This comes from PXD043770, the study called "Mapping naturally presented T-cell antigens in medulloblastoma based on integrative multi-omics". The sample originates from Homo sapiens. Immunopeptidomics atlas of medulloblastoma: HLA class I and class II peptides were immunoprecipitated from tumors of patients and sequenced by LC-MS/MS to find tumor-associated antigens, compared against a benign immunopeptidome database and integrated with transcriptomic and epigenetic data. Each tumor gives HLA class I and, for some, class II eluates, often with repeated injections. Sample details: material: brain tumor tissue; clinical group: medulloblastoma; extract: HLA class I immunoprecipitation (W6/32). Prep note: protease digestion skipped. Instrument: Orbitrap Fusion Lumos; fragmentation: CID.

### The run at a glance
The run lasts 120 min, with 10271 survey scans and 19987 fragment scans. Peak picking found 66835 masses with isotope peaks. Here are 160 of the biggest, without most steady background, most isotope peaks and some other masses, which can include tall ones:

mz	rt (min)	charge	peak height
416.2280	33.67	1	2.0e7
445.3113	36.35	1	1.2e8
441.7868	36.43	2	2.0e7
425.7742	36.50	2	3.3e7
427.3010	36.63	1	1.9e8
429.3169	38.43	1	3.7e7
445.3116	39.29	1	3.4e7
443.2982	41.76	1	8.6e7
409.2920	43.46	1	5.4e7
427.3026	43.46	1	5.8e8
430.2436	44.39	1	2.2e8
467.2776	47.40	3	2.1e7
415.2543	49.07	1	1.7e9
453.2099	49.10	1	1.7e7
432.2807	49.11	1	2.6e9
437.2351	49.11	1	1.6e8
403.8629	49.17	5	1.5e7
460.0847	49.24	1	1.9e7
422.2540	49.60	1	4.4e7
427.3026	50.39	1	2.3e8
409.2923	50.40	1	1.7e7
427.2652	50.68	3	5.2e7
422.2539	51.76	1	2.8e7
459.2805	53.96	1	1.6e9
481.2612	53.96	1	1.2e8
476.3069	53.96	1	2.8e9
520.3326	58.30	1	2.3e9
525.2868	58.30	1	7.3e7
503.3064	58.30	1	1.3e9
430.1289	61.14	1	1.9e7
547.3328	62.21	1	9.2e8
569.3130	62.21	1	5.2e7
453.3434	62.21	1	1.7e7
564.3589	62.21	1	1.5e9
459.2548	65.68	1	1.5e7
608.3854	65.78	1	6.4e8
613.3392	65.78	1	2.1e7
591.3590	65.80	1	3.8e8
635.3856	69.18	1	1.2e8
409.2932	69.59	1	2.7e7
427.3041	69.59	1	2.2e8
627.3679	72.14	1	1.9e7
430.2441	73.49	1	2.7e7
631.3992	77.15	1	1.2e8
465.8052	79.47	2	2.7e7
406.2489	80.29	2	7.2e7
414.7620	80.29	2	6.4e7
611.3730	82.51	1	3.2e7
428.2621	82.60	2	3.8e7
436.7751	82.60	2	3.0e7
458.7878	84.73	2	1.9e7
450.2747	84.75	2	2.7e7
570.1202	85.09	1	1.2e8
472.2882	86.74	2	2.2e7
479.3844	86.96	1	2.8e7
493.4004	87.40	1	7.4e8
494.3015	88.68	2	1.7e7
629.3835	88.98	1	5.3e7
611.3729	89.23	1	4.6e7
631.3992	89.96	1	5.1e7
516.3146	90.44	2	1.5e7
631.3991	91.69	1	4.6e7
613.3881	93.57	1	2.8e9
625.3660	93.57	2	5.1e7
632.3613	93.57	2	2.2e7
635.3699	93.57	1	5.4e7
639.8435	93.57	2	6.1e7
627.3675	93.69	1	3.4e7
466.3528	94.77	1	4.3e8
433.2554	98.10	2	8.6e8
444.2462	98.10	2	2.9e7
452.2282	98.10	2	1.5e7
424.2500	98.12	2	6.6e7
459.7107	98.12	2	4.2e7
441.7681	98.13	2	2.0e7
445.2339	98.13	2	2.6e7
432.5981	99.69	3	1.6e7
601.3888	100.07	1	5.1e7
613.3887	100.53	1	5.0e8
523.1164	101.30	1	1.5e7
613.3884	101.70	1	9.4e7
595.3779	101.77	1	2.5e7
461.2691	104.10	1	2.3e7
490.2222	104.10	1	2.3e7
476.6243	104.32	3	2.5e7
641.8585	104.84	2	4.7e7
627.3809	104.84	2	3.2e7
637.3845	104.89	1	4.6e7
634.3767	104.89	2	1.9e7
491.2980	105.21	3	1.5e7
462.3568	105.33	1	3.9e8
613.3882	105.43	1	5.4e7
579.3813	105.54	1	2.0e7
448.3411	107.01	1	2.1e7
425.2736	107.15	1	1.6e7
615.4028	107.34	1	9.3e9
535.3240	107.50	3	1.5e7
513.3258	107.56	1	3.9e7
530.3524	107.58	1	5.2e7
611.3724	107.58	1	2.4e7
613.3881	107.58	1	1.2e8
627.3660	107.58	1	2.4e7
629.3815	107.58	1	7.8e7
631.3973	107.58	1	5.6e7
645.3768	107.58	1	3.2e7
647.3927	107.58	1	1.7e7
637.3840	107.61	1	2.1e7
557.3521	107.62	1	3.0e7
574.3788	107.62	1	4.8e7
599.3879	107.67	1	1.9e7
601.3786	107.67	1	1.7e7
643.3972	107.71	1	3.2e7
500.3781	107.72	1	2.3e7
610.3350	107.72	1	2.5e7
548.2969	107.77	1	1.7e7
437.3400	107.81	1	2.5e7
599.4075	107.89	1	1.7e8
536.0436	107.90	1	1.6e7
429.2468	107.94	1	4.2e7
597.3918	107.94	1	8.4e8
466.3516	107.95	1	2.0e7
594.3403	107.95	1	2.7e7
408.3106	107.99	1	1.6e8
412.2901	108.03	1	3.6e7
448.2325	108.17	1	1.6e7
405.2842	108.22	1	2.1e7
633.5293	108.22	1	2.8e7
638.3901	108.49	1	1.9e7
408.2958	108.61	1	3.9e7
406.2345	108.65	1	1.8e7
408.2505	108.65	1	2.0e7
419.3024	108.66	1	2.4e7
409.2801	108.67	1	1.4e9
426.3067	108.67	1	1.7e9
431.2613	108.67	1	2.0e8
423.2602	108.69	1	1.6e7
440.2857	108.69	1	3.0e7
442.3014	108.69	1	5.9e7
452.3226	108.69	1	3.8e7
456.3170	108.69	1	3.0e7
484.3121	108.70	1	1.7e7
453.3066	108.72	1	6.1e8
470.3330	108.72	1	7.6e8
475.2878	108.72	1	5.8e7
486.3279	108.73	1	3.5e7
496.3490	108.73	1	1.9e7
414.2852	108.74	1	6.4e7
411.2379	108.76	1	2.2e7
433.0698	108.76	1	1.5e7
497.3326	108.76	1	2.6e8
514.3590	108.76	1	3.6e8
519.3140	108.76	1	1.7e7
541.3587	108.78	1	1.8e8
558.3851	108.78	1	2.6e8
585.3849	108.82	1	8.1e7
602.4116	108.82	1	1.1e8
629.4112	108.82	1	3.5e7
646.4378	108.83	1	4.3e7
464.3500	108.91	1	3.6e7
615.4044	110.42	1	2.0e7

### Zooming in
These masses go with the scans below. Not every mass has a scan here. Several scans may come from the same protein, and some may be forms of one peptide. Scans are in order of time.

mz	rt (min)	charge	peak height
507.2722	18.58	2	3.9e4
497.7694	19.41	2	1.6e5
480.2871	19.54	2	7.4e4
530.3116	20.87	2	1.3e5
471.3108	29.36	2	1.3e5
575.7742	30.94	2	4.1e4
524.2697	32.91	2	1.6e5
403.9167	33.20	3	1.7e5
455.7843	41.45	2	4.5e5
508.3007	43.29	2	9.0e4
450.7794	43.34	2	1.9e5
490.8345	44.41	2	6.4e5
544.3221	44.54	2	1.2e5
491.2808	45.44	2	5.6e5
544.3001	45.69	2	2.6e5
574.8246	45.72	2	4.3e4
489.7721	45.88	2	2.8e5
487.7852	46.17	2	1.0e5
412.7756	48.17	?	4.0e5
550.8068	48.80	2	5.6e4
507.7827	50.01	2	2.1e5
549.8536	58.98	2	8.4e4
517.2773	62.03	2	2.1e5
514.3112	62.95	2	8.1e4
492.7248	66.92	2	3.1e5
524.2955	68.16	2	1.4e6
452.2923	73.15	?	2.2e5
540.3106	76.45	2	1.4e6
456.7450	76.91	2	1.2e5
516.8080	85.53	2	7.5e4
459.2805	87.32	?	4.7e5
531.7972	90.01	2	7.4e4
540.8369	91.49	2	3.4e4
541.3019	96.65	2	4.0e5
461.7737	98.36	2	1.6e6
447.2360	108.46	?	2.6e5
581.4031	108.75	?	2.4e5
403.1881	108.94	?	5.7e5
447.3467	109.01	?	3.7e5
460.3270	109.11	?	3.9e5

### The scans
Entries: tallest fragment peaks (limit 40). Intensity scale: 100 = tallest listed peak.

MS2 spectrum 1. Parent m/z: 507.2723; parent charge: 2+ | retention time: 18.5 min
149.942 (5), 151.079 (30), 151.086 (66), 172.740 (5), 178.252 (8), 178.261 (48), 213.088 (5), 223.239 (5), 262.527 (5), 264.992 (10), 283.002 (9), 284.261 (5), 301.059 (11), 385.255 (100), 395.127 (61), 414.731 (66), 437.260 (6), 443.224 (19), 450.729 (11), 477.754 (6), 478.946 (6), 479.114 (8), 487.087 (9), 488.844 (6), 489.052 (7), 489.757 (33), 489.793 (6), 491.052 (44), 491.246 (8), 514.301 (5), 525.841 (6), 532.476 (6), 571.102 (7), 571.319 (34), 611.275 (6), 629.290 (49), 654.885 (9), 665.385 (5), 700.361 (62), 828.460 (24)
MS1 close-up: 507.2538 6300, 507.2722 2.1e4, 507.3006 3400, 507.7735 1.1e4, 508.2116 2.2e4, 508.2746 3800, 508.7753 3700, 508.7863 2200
Fragment ions: 385.255 y(3) +PRI | 514.301 y(4) +E | 571.319 y(5) +G | 700.361 y(6) +E | 828.460 y(7) +K | 414.731 y(7)^2 | 443.224 b(4) | 629.290 b(6) +GE | 611.275 b(6)-H2O
Suggested sequence: GQKEGEPRI
How sure: confident, 99%
From: Plastin-3 (PLS3, P13797)

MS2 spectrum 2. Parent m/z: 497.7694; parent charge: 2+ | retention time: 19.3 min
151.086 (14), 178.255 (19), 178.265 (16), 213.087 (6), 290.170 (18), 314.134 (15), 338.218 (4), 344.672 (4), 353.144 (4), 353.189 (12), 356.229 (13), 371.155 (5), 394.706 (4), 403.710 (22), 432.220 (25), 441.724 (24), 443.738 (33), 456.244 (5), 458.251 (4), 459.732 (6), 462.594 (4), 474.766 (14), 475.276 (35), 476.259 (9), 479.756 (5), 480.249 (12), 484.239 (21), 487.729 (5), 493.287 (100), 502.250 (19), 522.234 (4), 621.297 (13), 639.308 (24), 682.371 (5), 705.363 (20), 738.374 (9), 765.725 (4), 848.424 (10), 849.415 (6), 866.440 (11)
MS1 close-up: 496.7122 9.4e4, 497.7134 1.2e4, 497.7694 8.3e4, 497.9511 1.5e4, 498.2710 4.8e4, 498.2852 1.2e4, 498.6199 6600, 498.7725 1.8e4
Fragment ions: 290.170 y(3) +TGI | 502.250 y(5) +PD | 639.308 y(6) +H | 738.374 y(7) +V | 866.440 y(8) +Q | 356.229 b(3) +KQV | 493.287 b(4) +H | 705.363 b(6) +PD | 353.189 b(6)^2 | 403.710 b(7)^2 +T | 432.220 b(8)^2 +G | 484.239 y(5)-H2O | 621.297 y(6)-H2O | 848.424 y(8)-H2O | 849.415 y(8)-NH3 | 338.218 b(3)-H2O | 475.276 b(4)-H2O | 476.259 b(4)-NH3 | 344.672 b(6)-NH3^2 | 394.706 b(7)-H2O^2 | 213.087 internal PD | 314.134 internal PDT | 371.155 internal PDTG
Suggested sequence: KQVHPDTGI
How sure: confident, 99%
From: Histone H2B type 1-D (H2BC5, P58876) (or a close relative)

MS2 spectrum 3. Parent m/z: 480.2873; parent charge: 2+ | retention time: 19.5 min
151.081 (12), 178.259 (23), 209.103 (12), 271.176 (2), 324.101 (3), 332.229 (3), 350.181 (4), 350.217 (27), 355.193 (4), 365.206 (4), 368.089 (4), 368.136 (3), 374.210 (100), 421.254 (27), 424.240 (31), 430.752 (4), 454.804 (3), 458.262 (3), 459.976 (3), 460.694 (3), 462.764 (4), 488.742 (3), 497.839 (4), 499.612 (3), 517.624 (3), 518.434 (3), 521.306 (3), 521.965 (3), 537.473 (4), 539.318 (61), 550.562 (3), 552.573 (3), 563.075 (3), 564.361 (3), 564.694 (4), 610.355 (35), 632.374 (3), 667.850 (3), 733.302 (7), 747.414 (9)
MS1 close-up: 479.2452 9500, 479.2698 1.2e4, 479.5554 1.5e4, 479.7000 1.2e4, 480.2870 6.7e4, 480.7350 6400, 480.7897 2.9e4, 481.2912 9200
Fragment ions: 539.318 y(5) | 610.355 y(6) +A | 747.414 y(7) +H | 374.210 y(7)^2 | 430.752 y(8)^2 +L | 350.217 b(3) +VLH | 421.254 b(4) +A | 521.306 y(5)-H2O | 365.206 y(7)-H2O^2 | 209.103 internal HA
Suggested sequence: VLHAPPPTK
How sure: fairly confident, 95%
From: ETS translocation variant 5 (ETV5, P41161)

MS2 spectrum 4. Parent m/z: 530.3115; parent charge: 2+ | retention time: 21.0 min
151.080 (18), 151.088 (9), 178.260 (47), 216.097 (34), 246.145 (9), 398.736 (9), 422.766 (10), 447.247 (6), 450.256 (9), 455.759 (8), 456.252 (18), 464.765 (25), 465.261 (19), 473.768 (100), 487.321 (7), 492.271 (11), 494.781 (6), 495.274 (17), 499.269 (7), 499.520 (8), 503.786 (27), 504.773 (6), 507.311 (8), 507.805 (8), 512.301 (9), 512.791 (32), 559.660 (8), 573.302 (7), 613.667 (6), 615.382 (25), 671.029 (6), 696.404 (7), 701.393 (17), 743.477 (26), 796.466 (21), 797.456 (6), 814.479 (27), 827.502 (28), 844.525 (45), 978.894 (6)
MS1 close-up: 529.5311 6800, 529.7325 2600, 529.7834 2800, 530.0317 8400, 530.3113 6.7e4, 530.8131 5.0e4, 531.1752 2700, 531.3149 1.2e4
Fragment ions: 246.145 y(2) +NI | 487.321 y(4) +KL | 615.382 y(5) +Q | 743.477 y(6) +K | 844.525 y(7) +T | 422.766 y(7)^2 | 216.097 b(2) +SQ | 573.302 b(5) +TKQ | 701.393 b(6) +K | 814.479 b(7) +L | 464.765 b(8)^2 +N | 827.502 y(7)-NH3 | 796.466 b(7)-H2O | 797.456 b(7)-NH3 | 398.736 b(7)-H2O^2 | 455.759 b(8)-H2O^2 | 456.252 b(8)-NH3^2
Suggested sequence: SQTKQKLNI
How sure: confident, 99%
From: Unconventional myosin-Ib (MYO1B, O43795)

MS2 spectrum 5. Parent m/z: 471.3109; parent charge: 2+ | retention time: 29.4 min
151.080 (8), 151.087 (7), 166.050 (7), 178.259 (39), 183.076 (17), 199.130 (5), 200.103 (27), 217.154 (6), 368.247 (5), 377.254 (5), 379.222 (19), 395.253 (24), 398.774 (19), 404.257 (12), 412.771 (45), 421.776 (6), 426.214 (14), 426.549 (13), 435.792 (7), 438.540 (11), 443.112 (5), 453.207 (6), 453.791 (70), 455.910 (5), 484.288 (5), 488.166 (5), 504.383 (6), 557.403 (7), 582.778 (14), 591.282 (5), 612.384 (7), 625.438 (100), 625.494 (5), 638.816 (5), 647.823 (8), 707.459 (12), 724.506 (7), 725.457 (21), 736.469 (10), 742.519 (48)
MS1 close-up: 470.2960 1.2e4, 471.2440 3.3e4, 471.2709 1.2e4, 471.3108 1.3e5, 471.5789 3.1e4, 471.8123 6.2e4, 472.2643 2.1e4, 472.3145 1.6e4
Fragment ions: 217.154 y(2) +VV | 557.403 y(5) +VKL | 742.519 y(7) +GK | 435.792 y(8)^2 +Q | 200.103 b(2) +AQ | 484.288 b(5) +GKV | 612.384 b(6) +K | 412.771 b(8)^2 +LV | 183.076 b(2)-NH3 | 707.459 b(7)-H2O | 404.257 b(8)-NH3^2
Suggested sequence: AQGKVKLVV
How sure: confident, 99%
From: Protein lin-7 homolog C (LIN7C, Q9NUP9)

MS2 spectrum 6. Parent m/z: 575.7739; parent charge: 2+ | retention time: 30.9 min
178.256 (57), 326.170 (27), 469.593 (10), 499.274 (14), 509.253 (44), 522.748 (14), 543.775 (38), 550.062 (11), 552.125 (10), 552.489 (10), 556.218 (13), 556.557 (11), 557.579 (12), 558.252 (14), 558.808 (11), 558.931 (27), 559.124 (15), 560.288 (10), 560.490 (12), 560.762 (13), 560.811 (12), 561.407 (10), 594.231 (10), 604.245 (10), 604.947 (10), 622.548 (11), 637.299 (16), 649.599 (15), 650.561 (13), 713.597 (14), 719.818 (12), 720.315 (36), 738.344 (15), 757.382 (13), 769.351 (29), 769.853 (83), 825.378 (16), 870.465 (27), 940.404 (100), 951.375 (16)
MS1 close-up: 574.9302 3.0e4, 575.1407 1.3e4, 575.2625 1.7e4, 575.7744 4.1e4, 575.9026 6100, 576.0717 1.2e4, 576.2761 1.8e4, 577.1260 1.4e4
Fragment ions: 637.299 y(5) | 738.344 y(6) +T | 825.378 y(7) +S | 940.404 y(8) +D | 326.170 b(3) +PLD | 757.382 b(7) | 870.465 b(8) +I | 509.253 b(9)^2 +M(ox) | 543.775 prec-CH4SO^2
Suggested sequence: PLDSTSRIM(ox)D
How sure: confident, 99%
From: ATP synthase F(1) complex subunit beta, mitochondrial (ATP5F1B, P06576)

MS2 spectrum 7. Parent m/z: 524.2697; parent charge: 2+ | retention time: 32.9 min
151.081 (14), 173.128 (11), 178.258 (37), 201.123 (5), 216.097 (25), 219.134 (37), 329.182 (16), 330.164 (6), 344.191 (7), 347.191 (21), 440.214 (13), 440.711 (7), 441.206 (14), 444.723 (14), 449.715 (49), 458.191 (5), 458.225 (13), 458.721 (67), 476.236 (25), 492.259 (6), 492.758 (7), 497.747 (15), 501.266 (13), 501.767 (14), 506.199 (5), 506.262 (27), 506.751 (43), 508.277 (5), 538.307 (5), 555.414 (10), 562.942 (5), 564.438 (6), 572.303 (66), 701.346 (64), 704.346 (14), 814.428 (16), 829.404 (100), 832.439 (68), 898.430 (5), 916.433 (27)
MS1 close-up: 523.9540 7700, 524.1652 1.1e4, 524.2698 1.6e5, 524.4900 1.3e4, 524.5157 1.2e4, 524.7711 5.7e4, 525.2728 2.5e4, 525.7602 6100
Fragment ions: 219.134 y(2) +SI | 347.191 y(3) +Q | 476.236 y(4) +E | 704.346 y(6) +DI | 832.439 y(7) +K | 216.097 b(2) +SQ | 344.191 b(3) +K | 572.303 b(5) +DI | 701.346 b(6) +E | 829.404 b(7) +Q | 916.433 b(8) +S | 458.721 b(8)^2 | 201.123 y(2)-H2O | 329.182 y(3)-H2O | 330.164 y(3)-NH3 | 458.225 y(4)-H2O | 814.428 y(7)-H2O | 441.206 b(4)-H2O | 898.430 b(8)-H2O | 449.715 b(8)-H2O^2
Suggested sequence: SQKDIEQSI
How sure: confident, 99%
From: Annexin A4 (ANXA4, P09525)

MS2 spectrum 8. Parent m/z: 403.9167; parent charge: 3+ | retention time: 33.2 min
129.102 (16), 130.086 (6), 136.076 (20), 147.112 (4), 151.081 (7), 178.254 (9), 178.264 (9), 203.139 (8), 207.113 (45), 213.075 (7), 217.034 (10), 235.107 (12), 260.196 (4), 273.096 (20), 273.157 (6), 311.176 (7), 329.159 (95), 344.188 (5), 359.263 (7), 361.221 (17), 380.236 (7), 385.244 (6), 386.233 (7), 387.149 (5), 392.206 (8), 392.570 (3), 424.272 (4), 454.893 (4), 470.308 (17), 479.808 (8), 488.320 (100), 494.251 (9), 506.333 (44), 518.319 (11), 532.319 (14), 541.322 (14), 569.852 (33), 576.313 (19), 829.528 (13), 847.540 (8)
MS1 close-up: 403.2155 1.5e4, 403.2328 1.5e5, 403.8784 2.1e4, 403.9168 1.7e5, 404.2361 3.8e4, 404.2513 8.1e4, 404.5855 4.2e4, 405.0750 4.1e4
Fragment ions: 147.112 y(1) +K | 260.196 y(2) +L | 359.263 y(3) +V | 506.333 y(4) +F | 847.540 y(7) +NVK | 424.272 y(7)^2 | 488.320 y(8)^2 +K | 569.852 y(9)^2 +Y | 380.236 y(9)^3 | 235.107 b(2) +AY | 576.313 b(5) +KNV | 532.319 b(9)^2 | 129.102 y(1)-H2O | 130.086 y(1)-NH3 | 479.808 y(8)-NH3^2 | 207.113 a(2) | 470.308 internal KNVK | 136.076 Imm-Y
Suggested sequence: AYKNVKFVLK
How sure: confident, 99%
From: Translocon-associated protein subunit gamma (SSR3, Q9UNL2)

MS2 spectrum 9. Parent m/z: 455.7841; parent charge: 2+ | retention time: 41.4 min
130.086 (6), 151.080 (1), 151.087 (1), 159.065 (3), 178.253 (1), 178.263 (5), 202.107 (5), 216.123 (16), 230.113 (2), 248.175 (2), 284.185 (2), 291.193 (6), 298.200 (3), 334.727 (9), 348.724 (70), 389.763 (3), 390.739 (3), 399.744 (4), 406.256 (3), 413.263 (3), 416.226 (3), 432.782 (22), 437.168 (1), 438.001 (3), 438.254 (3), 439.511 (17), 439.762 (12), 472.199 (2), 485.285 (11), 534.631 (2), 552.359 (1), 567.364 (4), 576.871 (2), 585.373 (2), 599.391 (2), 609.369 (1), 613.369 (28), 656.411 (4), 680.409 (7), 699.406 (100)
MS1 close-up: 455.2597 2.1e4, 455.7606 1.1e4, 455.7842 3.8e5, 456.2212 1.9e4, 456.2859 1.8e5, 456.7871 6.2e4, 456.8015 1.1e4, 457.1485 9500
Fragment ions: 609.369 b(6) | 680.409 b(7) +A
Suggested sequence: SLLPPTALV
How sure: fairly confident, 85%
From: Protein transport protein Sec23A (SEC23A, Q15436)

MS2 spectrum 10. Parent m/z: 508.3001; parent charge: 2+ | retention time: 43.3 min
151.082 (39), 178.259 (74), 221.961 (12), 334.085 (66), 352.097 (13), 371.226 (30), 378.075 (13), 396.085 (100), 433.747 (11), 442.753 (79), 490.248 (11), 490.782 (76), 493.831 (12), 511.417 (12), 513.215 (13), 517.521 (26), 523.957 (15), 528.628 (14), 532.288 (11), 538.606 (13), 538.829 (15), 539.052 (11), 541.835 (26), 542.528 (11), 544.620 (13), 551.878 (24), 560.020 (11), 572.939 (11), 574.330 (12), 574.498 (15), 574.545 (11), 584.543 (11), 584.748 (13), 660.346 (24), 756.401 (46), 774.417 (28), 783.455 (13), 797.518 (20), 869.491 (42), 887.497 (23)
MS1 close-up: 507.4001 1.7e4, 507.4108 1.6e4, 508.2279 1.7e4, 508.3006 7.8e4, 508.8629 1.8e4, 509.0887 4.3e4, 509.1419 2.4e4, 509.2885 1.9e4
Fragment ions: nothing assigned
Suggested sequence: none found

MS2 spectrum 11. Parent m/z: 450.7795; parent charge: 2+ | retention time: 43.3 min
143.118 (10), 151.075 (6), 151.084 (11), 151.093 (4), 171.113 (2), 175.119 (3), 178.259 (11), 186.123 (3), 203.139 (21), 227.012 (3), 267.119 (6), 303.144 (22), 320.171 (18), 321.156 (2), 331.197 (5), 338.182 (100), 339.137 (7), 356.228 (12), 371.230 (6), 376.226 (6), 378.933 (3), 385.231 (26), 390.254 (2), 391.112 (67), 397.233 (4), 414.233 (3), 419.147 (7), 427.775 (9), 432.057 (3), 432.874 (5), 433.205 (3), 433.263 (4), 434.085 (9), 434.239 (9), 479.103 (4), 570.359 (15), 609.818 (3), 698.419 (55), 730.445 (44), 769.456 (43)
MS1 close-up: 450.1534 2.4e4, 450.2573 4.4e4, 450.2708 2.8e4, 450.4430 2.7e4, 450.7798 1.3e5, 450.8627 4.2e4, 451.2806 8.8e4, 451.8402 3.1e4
Fragment ions: 203.139 y(2) +AI | 331.197 y(3) +Q | 730.445 y(7) | 171.113 b(2) +GL | 356.228 b(4) +GK | 570.359 b(6) +TI | 698.419 b(7) +Q | 769.456 b(8) +A | 385.231 b(8)^2 | 376.226 b(8)-H2O^2 | 143.118 a(2) | 186.123 internal GK | 414.233 internal TIQA
Suggested sequence: GLGKTIQAI
How sure: fairly confident, 85%
Close rivals: VAKAVTQAL, doubtful, 15%
From: SWI/SNF-related matrix-associated actin-dependent regulator of chromatin subfamily A containing DEAD/H box 1 (SMARCAD1, Q9H4L7) (or a close relative)

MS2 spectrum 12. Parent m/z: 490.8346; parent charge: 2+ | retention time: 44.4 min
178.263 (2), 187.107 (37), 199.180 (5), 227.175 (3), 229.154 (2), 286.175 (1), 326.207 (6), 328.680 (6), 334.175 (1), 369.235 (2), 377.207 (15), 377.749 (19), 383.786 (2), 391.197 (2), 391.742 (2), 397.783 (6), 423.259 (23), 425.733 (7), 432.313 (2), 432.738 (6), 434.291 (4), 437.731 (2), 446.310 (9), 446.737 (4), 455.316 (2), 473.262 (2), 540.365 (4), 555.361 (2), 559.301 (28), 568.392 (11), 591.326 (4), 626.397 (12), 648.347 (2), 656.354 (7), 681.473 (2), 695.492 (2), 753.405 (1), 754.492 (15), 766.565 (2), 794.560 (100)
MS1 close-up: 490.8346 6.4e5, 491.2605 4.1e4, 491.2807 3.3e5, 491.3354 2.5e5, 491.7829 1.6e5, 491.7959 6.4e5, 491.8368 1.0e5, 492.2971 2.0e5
Fragment ions: 187.107 y(2) +PA | 286.175 y(3) +V | 555.361 y(5) +RL | 626.397 y(6) +A | 754.492 y(7) +K | 377.749 y(7)^2 | 434.291 y(8)^2 +L | 227.175 b(2) +LL | 695.492 b(6) | 794.560 b(7) +V | 397.783 b(7)^2 | 446.310 b(8)^2 +P | 369.235 y(7)-NH3^2 | 199.180 a(2) | 766.565 a(7)
Suggested sequence: LLKARLVPA
How sure: confident, 99%
From: Protein FAM171B (FAM171B, Q6P995)

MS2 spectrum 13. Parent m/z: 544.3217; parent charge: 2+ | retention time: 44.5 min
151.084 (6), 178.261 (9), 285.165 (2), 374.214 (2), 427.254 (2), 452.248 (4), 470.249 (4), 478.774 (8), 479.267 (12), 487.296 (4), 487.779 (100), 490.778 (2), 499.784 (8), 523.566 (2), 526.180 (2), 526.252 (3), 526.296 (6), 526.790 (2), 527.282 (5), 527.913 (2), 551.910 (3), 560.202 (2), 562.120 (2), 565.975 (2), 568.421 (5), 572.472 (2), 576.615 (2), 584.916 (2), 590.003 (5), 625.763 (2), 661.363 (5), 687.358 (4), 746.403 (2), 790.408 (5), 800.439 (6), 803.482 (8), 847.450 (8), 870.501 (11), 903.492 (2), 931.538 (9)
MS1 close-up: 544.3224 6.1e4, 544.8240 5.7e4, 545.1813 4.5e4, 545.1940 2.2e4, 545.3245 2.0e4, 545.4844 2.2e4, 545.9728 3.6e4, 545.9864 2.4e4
Fragment ions: 803.482 y(7) | 931.538 y(8) +Q | 285.165 b(2) +RQ | 687.358 b(6) | 800.439 b(7) +I | 478.774 b(8)^2 +R
Suggested sequence: RQPASFIRI
How sure: fairly confident, 90%
From: BTB/POZ domain-containing protein 9 (BTBD9, Q96Q07)

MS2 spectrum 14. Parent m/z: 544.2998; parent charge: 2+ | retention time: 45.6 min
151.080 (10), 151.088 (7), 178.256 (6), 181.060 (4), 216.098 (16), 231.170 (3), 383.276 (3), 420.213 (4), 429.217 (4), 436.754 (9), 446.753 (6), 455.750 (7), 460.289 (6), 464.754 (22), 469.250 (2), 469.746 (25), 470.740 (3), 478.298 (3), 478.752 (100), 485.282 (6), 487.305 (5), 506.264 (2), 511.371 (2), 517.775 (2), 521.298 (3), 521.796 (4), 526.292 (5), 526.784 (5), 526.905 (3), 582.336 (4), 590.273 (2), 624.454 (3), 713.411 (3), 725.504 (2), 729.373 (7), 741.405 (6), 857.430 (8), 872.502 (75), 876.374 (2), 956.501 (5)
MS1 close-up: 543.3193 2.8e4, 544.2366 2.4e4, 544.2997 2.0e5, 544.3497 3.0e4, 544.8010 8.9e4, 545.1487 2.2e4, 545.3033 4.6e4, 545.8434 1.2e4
Fragment ions: 231.170 y(2) +VI | 506.264 y(4) +M(ox)Q | 872.502 y(7) +PRI | 436.754 y(7)^2 | 216.098 b(2) +SQ | 469.250 b(4) +PR | 582.336 b(5) +I | 729.373 b(6) +M(ox) | 857.430 b(7) +Q | 429.217 b(7)^2 | 956.501 b(8) +V | 478.752 b(8)^2 | 420.213 b(7)-H2O^2 | 469.746 b(8)-H2O^2 | 741.405 internal PRIM(ox)QV
Suggested sequence: SQPRIM(ox)QVI
How sure: confident, 99%
From: Phospholipid phosphatase-related protein type 4 (PLPPR4, Q7Z2D5)

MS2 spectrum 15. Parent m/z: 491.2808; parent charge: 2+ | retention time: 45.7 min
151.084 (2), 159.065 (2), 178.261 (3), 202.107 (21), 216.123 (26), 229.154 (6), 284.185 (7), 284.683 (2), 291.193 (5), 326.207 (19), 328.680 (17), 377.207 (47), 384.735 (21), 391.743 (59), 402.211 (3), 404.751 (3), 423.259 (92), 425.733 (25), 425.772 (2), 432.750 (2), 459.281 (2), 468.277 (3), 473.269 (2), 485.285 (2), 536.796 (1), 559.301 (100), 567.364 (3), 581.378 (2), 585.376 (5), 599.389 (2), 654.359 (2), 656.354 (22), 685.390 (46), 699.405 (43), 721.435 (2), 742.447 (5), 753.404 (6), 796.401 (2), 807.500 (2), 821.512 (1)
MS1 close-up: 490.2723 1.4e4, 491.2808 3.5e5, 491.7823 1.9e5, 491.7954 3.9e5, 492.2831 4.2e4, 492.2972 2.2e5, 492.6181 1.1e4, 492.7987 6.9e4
Fragment ions: 229.154 y(2) +PL | 326.207 y(3) +P | 423.259 y(4) +P | 721.435 y(7) +RAA | 559.301 b(5) | 656.354 b(6) +P | 328.680 b(6)^2 | 753.404 b(7) +P | 377.207 b(7)^2 | 425.733 b(8)^2 +P | 459.281 prec-CH4SO^2
Suggested sequence: M(ox)IRAAPPPL
How sure: confident, 99%
From: Lysosomal protective protein (CTSA, P10619)

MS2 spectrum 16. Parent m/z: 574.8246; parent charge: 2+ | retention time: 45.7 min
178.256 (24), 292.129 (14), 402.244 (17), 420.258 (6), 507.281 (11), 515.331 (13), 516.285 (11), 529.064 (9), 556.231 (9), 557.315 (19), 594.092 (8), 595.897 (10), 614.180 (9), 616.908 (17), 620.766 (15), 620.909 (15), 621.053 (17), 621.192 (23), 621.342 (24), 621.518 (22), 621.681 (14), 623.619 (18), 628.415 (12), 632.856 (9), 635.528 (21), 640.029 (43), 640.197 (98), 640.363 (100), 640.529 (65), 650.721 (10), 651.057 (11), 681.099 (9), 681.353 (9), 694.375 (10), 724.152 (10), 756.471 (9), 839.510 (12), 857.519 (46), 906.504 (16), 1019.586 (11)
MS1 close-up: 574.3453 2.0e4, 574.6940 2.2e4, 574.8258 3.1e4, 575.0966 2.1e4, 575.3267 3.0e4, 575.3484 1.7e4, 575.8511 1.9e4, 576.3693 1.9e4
Fragment ions: 402.244 y(3) +QRV | 515.331 y(4) +I | 628.415 y(5) +L | 756.471 y(6) +Q | 857.519 y(7) +T | 292.129 b(2) +YQ | 516.285 b(8)^2 | 839.510 y(7)-H2O | 420.258 y(7)-H2O^2 | 507.281 b(8)-H2O^2
Suggested sequence: YQTQLIQRV
How sure: confident, 99%
From: Cytoplasmic dynein 1 heavy chain 1 (DYNC1H1, Q14204)

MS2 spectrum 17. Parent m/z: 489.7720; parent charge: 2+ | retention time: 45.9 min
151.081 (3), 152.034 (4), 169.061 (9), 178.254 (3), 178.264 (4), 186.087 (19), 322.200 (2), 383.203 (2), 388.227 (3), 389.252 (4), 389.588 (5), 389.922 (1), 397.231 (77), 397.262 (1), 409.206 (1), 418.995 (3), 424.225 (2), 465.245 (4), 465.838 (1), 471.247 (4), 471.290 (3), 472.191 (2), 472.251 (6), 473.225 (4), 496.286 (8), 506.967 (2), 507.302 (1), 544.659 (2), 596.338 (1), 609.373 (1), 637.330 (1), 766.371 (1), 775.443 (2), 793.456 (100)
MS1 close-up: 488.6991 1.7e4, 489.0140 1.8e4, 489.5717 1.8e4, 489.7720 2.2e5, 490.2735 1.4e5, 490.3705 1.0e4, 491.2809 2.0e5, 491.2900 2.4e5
Fragment ions: 383.203 y(3) +NHI | 496.286 y(4) +I | 609.373 y(5) +I | 793.456 y(7) +PS | 397.231 y(7)^2 | 186.087 b(2) +GQ | 596.338 b(6) | 424.225 b(8)^2 +NH | 775.443 y(7)-H2O | 388.227 y(7)-H2O^2 | 169.061 b(2)-NH3 | 465.245 b(5)-H2O
Suggested sequence: GQPSIINHI
How sure: confident, 99%
From: BTB/POZ domain-containing protein 9 (BTBD9, Q96Q07)

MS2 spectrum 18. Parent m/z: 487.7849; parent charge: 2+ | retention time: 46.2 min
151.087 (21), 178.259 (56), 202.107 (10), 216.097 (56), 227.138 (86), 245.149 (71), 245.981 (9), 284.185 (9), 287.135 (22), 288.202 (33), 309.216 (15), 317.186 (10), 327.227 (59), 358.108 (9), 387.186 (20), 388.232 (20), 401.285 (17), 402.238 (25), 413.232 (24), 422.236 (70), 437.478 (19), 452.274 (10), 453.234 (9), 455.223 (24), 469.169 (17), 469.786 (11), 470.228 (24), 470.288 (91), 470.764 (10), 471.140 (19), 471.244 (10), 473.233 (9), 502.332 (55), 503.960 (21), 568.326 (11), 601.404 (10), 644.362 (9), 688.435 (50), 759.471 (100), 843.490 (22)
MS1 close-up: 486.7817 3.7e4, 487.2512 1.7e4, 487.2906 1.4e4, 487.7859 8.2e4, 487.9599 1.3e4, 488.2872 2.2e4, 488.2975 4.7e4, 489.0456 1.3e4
Fragment ions: 288.202 y(2) +RI | 401.285 y(3) +I | 502.332 y(4) +T | 601.404 y(5) +V | 688.435 y(6) +S | 759.471 y(7) +A | 216.097 b(2) +SQ | 287.135 b(3) +A | 473.233 b(5) +SV | 422.236 b(8)^2 +TIR | 455.223 b(5)-H2O | 413.232 b(8)-H2O^2
Suggested sequence: SQASVTIRI
How sure: confident, 99%
From: von Willebrand factor A domain-containing protein 8 (VWA8, A3KMH1)

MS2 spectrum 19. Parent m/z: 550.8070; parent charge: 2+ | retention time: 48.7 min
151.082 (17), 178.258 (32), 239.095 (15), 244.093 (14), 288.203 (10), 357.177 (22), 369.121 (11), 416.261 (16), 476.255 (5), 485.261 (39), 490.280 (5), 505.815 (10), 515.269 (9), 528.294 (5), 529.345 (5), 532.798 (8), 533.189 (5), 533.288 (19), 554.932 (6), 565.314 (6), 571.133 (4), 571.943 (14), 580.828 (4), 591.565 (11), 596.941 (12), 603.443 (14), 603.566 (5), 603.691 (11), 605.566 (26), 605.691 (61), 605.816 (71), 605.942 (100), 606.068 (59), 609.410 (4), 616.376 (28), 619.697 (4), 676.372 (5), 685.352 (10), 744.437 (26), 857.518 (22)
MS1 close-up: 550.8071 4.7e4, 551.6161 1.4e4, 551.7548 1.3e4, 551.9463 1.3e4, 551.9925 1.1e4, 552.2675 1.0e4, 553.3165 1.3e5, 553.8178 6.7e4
Fragment ions: 288.203 y(2) +RL | 416.261 y(3) +Q | 529.345 y(4) +I | 616.376 y(5) +S | 744.437 y(6) +Q | 857.518 y(7) +L | 244.093 b(2) +NE | 357.177 b(3) +L | 685.352 b(6) +QSI | 485.261 b(8)^2 +QR | 476.255 b(8)-H2O^2
Suggested sequence: NELQSIQRL
How sure: confident, 99%
From: T-box transcription factor TBX2 (TBX2, Q13207)

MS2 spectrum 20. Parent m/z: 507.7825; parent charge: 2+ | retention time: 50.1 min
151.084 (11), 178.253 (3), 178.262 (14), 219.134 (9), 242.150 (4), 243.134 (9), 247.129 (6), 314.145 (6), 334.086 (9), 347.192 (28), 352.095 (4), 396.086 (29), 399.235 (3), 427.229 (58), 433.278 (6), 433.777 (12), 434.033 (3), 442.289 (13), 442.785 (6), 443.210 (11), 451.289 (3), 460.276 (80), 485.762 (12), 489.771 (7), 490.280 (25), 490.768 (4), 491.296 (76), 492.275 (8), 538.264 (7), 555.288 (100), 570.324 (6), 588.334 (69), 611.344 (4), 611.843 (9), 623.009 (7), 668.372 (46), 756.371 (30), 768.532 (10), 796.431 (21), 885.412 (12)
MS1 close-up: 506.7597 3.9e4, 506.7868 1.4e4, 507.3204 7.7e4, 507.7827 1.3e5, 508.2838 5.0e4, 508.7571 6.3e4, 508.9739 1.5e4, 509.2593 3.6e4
Fragment ions: 219.134 y(2) +TV | 347.192 y(3) +Q | 460.276 y(4) +I | 588.334 y(5) +Q | 314.145 b(3) +GQQ | 427.229 b(4) +I | 555.288 b(5) +Q | 668.372 b(6) +I | 796.431 b(7) +Q | 570.324 y(5)-H2O | 538.264 b(5)-NH3 | 399.235 a(4) | 242.150 internal QI
Suggested sequence: GQQIQIQTV
How sure: confident, 99%
From: Transcriptional regulator QRICH1 (QRICH1, Q2TAL8)

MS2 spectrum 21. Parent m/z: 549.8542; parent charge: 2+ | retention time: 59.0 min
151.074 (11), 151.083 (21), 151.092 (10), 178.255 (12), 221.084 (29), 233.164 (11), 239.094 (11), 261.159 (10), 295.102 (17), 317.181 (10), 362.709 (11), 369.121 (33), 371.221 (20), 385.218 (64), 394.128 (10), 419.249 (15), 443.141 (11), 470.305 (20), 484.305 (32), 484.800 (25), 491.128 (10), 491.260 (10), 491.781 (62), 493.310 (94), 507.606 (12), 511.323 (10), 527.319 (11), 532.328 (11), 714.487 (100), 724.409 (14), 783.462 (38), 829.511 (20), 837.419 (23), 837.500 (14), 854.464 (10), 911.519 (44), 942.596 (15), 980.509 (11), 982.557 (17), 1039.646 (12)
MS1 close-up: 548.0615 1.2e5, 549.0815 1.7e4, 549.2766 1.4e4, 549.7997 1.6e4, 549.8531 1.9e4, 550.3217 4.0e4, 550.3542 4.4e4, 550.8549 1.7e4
Fragment ions: 714.487 y(6) | 829.511 y(7) +D | 942.596 y(8) +L | 385.218 b(3) +RLD | 371.221 b(6)^2 +TVR | 484.305 b(8)^2 +LL | 724.409 b(6)-NH3 | 362.709 b(6)-NH3^2 | 837.500 b(7)-NH3 | 419.249 b(7)-NH3^2 | 470.305 internal TVRL
Suggested sequence: RLDTVRLLL
How sure: confident, 98%
From: KN motif and ankyrin repeat domain-containing protein 3 (KANK3, Q6NY19)

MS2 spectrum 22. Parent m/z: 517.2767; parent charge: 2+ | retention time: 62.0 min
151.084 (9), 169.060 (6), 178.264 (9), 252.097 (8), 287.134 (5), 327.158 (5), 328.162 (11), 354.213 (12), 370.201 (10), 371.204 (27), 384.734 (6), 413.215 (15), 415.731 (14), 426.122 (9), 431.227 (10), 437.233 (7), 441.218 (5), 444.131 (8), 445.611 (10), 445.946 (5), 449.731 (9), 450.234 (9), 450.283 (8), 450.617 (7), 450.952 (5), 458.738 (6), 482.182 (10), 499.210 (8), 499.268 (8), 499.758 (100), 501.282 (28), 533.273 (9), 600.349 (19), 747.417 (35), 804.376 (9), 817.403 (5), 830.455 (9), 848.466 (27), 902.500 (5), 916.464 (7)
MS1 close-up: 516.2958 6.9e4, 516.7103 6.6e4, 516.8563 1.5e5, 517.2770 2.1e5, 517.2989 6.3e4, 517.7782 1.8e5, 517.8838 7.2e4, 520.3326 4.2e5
Fragment ions: 354.213 y(3) +HVV | 501.282 y(4) +F | 600.349 y(5) +V | 747.417 y(6) +F | 848.466 y(7) +T | 287.134 b(3) +GQT | 533.273 b(5) +FV | 817.403 b(7) +FH | 916.464 b(8) +V | 458.738 b(8)^2 | 830.455 y(7)-H2O | 415.731 y(7)-H2O^2 | 169.060 b(2)-NH3 | 449.731 b(8)-H2O^2 | 450.234 b(8)-H2O^2+i
Suggested sequence: GQTFVFHVV
How sure: confident, 99%
From: Bridge-like lipid transfer protein family member 1 (BLTP1, Q2LD37)

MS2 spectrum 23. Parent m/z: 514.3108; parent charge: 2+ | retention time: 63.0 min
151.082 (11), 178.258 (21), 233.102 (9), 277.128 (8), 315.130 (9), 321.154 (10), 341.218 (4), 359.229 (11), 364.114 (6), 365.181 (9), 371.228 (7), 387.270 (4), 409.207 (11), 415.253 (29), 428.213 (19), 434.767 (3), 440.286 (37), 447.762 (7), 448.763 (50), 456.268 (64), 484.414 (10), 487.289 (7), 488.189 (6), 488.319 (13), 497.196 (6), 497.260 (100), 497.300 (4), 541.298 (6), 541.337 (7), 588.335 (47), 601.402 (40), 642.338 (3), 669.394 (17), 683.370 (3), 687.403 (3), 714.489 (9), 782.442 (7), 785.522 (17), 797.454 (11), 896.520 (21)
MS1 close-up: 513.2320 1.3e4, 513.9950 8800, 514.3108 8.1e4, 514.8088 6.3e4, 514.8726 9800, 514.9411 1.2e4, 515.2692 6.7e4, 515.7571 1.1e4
Fragment ions: 359.229 y(3) +QVI | 487.289 y(4) +Q | 588.335 y(5) +T | 687.403 y(6) +V | 341.218 b(3) +VQL | 440.286 b(4) +V | 541.337 b(5) +T | 669.394 b(6) +Q | 797.454 b(7) +Q | 896.520 b(8) +V
Suggested sequence: VQLVTQQVI
How sure: confident, 99%
From: ARF GTPase-activating protein GIT2 (GIT2, Q14161)

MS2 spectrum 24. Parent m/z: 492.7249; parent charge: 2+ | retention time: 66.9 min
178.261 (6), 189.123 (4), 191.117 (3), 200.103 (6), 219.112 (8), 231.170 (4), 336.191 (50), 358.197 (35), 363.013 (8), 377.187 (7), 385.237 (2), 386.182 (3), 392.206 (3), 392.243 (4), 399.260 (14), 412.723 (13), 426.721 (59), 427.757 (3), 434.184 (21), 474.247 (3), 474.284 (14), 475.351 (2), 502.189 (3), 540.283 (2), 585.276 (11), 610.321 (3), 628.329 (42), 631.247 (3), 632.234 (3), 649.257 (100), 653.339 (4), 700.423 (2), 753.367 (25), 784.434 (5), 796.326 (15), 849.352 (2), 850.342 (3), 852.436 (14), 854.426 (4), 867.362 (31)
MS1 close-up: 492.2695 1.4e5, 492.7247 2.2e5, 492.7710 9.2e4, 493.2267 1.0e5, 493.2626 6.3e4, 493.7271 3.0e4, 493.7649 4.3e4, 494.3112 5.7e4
Fragment ions: 189.123 y(2) +AV | 336.191 y(3) +F | 540.283 y(5) +GF | 502.189 b(5) | 649.257 b(6) +F | 796.326 b(7) +F | 867.362 b(8) +A | 631.247 b(6)-H2O | 632.234 b(6)-NH3 | 849.352 b(8)-H2O | 850.342 b(8)-NH3
Suggested sequence: SQNDGFFAV
How sure: confident, 99%
From: Unconventional myosin-Ib (MYO1B, O43795)

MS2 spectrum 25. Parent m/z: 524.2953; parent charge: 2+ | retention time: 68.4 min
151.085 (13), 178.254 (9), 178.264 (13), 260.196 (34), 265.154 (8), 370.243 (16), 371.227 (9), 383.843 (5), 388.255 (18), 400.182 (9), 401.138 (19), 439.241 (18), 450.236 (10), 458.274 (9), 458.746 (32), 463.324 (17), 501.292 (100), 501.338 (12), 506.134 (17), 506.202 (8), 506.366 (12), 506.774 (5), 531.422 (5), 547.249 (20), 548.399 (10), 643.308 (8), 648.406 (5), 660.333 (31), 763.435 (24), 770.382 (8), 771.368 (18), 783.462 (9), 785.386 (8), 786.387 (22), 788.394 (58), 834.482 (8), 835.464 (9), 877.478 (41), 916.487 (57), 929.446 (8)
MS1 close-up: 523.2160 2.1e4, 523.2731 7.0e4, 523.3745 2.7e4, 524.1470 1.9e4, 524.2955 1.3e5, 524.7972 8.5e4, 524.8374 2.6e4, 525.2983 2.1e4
Fragment ions: 260.196 y(2) +KI | 388.255 y(3) +Q | 501.338 y(4) +I | 648.406 y(5) +F | 763.435 y(6) +D | 877.478 y(7) +N | 439.241 y(7)^2 | 400.182 b(4) | 547.249 b(5) +F | 660.333 b(6) +I | 788.394 b(7) +Q | 916.487 b(8) +K | 458.746 b(8)^2 | 370.243 y(3)-H2O | 371.227 y(3)-NH3 | 643.308 b(6)-NH3 | 770.382 b(7)-H2O | 771.368 b(7)-NH3 | 450.236 b(8)-NH3^2
Suggested sequence: GLNDFIQKI
How sure: confident, 99%
From: Serine/threonine-protein kinase Sgk1 (SGK1, O00141)

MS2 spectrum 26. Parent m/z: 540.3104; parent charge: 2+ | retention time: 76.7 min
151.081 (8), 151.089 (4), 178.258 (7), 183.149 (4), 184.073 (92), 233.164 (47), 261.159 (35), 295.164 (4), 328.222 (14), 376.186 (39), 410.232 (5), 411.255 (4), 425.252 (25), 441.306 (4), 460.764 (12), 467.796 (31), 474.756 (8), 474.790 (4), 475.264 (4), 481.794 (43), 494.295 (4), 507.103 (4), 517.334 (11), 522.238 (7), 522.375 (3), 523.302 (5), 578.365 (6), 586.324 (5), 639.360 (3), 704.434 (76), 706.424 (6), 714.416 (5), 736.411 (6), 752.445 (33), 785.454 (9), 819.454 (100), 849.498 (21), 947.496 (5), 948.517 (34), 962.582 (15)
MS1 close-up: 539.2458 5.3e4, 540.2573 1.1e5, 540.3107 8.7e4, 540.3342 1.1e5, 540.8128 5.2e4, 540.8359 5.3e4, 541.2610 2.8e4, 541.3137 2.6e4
Fragment ions: 295.164 y(2) +YL | 494.295 y(4) +KA | 704.434 y(6) +PI | 819.454 y(7) +D | 410.232 y(7)^2 | 261.159 b(2) +FL | 376.186 b(3) +D | 586.324 b(5) +PI | 714.416 b(6) +K | 785.454 b(7) +A | 948.517 b(8) +Y | 233.164 a(2)
Suggested sequence: FLDPIKAYL
How sure: confident, 99%
From: Adhesion G protein-coupled receptor F5 (ADGRF5, Q8IZF2)

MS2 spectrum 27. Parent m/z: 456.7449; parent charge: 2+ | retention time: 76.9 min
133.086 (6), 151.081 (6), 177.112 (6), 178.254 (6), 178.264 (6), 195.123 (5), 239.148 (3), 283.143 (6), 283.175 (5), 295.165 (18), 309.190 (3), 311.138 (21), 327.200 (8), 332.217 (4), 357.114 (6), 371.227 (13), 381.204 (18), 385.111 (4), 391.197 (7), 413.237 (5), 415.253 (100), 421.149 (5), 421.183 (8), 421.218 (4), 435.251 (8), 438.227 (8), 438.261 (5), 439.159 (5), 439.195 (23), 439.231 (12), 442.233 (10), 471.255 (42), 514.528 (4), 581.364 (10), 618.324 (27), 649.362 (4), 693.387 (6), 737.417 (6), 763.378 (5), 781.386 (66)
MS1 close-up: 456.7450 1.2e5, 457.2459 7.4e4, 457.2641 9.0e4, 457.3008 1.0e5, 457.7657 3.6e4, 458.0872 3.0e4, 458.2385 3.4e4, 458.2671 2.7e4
Fragment ions: 295.165 y(2) +YL | 442.233 y(3) +F | 471.255 b(5) | 618.324 b(6) +F | 781.386 b(7) +Y | 391.197 b(7)^2 | 763.378 b(7)-H2O
Suggested sequence: AEKAAFYL
How sure: tentative, 50%
Close rivals: NKDLFYI, doubtful, 20%; TQLGAFYI, doubtful, 5%

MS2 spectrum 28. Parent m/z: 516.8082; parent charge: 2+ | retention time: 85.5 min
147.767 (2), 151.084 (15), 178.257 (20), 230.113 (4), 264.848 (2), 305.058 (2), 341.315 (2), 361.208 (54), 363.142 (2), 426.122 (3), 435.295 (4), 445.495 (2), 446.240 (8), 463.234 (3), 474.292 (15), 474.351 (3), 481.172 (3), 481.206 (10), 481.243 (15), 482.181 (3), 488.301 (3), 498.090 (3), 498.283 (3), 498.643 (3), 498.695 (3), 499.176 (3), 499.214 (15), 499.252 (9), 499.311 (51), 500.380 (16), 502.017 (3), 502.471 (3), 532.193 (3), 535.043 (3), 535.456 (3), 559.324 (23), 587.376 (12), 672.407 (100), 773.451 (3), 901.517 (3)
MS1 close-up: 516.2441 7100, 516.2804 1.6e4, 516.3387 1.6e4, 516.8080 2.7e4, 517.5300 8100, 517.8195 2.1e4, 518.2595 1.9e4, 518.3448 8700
Fragment ions: 361.208 y(3) +TQI | 474.292 y(4) +L | 587.376 y(5) +L | 446.240 b(4) | 559.324 b(5) +L | 672.407 b(6) +L | 773.451 b(7) +T | 901.517 b(8) +Q | 230.113 internal TQ
Suggested sequence: AQFVLLTQI
How sure: confident, 99%
From: Protein C-mannosyl-transferase DPY19L1 (DPY19L1, Q2PZI1)

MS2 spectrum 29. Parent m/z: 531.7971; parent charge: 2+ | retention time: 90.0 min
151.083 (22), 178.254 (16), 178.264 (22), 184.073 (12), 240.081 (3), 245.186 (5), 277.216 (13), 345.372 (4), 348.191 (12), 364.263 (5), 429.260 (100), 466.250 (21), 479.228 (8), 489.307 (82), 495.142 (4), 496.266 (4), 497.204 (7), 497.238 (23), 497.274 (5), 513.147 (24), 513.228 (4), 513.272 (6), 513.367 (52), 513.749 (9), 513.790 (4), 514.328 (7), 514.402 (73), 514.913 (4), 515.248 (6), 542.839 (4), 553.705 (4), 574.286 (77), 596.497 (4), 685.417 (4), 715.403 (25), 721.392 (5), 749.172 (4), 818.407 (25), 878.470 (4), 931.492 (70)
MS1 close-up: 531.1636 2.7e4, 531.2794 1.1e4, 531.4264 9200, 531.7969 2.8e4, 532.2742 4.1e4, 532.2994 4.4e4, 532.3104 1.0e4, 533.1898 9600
Fragment ions: 245.186 y(2) +LI | 489.307 y(4) +PF | 715.403 y(6) +PE | 878.470 y(7) +Y | 348.191 b(3) +AIY | 574.286 b(5) +PE | 818.407 b(7) +PF | 931.492 b(8) +L
Suggested sequence: AIYPEPFLI
How sure: confident, 99%
From: U2 snRNP-associated SURP motif-containing protein (U2SURP, O15042)

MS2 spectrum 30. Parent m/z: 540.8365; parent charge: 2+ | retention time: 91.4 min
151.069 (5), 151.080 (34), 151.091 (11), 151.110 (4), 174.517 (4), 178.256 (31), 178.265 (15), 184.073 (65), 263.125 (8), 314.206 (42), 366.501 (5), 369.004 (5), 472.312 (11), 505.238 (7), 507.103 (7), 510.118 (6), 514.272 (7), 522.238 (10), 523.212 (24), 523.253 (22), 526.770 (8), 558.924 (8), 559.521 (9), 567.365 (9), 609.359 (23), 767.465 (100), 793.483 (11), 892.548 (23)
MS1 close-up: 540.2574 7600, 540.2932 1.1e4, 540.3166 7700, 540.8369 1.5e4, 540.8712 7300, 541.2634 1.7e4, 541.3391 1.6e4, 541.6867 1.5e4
Fragment ions: 472.312 y(5) | 767.465 y(8) +PPT | 314.206 b(3) +SLL | 609.359 b(6) +PPT | 793.483 b(8) +AL | 892.548 b(9) +V
Suggested sequence: SLLPPTALVGL
How sure: fairly confident, 90%
From: Protein transport protein Sec23A (SEC23A, Q15436)

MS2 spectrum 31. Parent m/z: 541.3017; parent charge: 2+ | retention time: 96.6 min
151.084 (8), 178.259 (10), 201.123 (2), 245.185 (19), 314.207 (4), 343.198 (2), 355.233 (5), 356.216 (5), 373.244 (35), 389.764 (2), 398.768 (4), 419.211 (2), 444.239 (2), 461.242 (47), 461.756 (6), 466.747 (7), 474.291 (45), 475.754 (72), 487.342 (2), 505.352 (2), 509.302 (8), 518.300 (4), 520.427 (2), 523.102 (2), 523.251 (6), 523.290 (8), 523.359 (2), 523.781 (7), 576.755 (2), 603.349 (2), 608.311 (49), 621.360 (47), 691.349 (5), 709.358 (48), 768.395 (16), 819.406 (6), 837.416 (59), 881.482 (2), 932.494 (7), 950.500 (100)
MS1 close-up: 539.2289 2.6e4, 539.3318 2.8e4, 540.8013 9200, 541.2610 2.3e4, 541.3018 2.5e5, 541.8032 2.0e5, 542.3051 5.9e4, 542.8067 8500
Fragment ions: 245.185 y(2) +LL | 373.244 y(3) +Q | 474.291 y(4) +T | 621.360 y(5) +F | 768.395 y(6) +M(ox) | 881.482 y(7) +L | 201.123 b(2) +SL | 314.207 b(3) +L | 461.242 b(4) +M(ox) | 608.311 b(5) +F | 709.358 b(6) +T | 837.416 b(7) +Q | 950.500 b(8) +L | 355.233 y(3)-H2O | 356.216 y(3)-NH3 | 603.349 y(5)-H2O | 691.349 b(6)-H2O | 819.406 b(7)-H2O | 932.494 b(8)-H2O | 509.302 prec-CH4SO^2 | 343.198 internal TQL
Suggested sequence: SLLM(ox)FTQLL
How sure: confident, 99%
From: Roundabout homolog 2 (ROBO2, Q9HCK4)

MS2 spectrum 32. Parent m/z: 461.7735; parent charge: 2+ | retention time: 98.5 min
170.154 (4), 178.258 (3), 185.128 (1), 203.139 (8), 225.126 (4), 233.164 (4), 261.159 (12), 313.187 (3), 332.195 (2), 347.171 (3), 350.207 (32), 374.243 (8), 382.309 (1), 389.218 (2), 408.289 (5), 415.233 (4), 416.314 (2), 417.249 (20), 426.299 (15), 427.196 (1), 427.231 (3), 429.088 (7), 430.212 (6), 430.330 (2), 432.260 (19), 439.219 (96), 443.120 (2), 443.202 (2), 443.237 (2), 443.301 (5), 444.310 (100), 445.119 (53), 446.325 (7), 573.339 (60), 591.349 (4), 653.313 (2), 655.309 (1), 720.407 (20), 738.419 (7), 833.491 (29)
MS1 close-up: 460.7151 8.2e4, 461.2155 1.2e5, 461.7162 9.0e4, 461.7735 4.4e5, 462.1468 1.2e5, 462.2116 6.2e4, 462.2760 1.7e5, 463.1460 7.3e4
Fragment ions: 203.139 y(2) +LA | 350.207 y(3) +F | 591.349 y(6) +GAL | 738.419 y(7) +F | 185.128 b(2) +AL | 332.195 b(3) +F | 389.218 b(4) +G | 573.339 b(6) +AL | 720.407 b(7) +F | 833.491 b(8) +L | 374.243 internal LFL
Suggested sequence: ALFGALFLA
How sure: confident, 99%
From: Phospholipid transfer protein (PLTP, P55058)

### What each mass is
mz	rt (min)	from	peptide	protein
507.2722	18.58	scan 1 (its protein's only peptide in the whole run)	GQKEGEPRI	PLS3 (rests on one peptide)
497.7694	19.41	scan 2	KQVHPDTGI	H2BC5 (or a close relative)
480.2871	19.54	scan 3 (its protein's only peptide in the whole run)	VLHAPPPTK	ETV5 (rests on one peptide)
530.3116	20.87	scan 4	SQTKQKLNI	MYO1B
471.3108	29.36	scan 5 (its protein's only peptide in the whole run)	AQGKVKLVV	LIN7C (rests on one peptide)
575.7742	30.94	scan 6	PLDSTSRIM(ox)D	ATP5F1B
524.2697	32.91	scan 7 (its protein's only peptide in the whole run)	SQKDIEQSI	ANXA4 (rests on one peptide)
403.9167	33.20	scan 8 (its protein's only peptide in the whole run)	AYKNVKFVLK	SSR3 (rests on one peptide)
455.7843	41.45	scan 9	SLLPPTALV	SEC23A
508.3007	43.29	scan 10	unlabelled	-
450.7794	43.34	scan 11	GLGKTIQAI	SMARCAD1 (or a close relative)
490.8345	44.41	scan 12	LLKARLVPA	FAM171B
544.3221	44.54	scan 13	RQPASFIRI	BTBD9
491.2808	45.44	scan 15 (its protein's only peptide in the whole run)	M(ox)IRAAPPPL	CTSA (rests on one peptide)
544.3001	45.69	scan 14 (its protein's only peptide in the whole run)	SQPRIM(ox)QVI	PLPPR4 (rests on one peptide)
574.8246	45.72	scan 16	YQTQLIQRV	DYNC1H1
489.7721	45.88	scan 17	GQPSIINHI	BTBD9
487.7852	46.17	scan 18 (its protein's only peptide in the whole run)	SQASVTIRI	VWA8 (rests on one peptide)
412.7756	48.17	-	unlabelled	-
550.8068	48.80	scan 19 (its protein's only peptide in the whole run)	NELQSIQRL	TBX2 (rests on one peptide)
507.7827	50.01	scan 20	GQQIQIQTV	QRICH1
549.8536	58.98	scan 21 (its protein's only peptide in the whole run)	RLDTVRLLL	KANK3 (rests on one peptide)
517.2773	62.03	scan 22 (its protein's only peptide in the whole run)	GQTFVFHVV	BLTP1 (rests on one peptide)
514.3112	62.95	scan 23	VQLVTQQVI	GIT2
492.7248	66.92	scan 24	SQNDGFFAV	MYO1B
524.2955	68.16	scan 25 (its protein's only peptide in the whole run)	GLNDFIQKI	SGK1 (rests on one peptide)
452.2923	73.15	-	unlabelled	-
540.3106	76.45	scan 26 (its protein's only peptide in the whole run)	FLDPIKAYL	ADGRF5 (rests on one peptide)
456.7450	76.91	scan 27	AEKAAFYL (uncertain)	-
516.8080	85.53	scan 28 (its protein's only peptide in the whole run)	AQFVLLTQI	DPY19L1 (rests on one peptide)
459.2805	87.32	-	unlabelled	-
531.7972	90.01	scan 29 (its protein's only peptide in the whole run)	AIYPEPFLI	U2SURP (rests on one peptide)
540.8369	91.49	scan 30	SLLPPTALVGL	SEC23A
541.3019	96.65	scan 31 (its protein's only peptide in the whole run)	SLLM(ox)FTQLL	ROBO2 (rests on one peptide)
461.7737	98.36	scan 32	ALFGALFLA	PLTP
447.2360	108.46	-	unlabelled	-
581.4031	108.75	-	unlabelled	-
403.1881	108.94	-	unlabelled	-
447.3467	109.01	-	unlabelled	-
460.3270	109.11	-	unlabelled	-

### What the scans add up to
- Scans 4 and 24: 2 peptides of Unconventional myosin-Ib (MYO1B, O43795). These scans cover residues 1041-1049 and 1083-1091 of its 1136 residues.
- Scans 9 and 30: 2 peptides of Protein transport protein Sec23A (SEC23A, Q15436). These scans cover residues 156-166 of its 765 residues.
- Scans 13 and 17: 2 peptides of BTB/POZ domain-containing protein 9 (BTBD9, Q96Q07). These scans cover residues 327-335 and 530-538 of its 612 residues.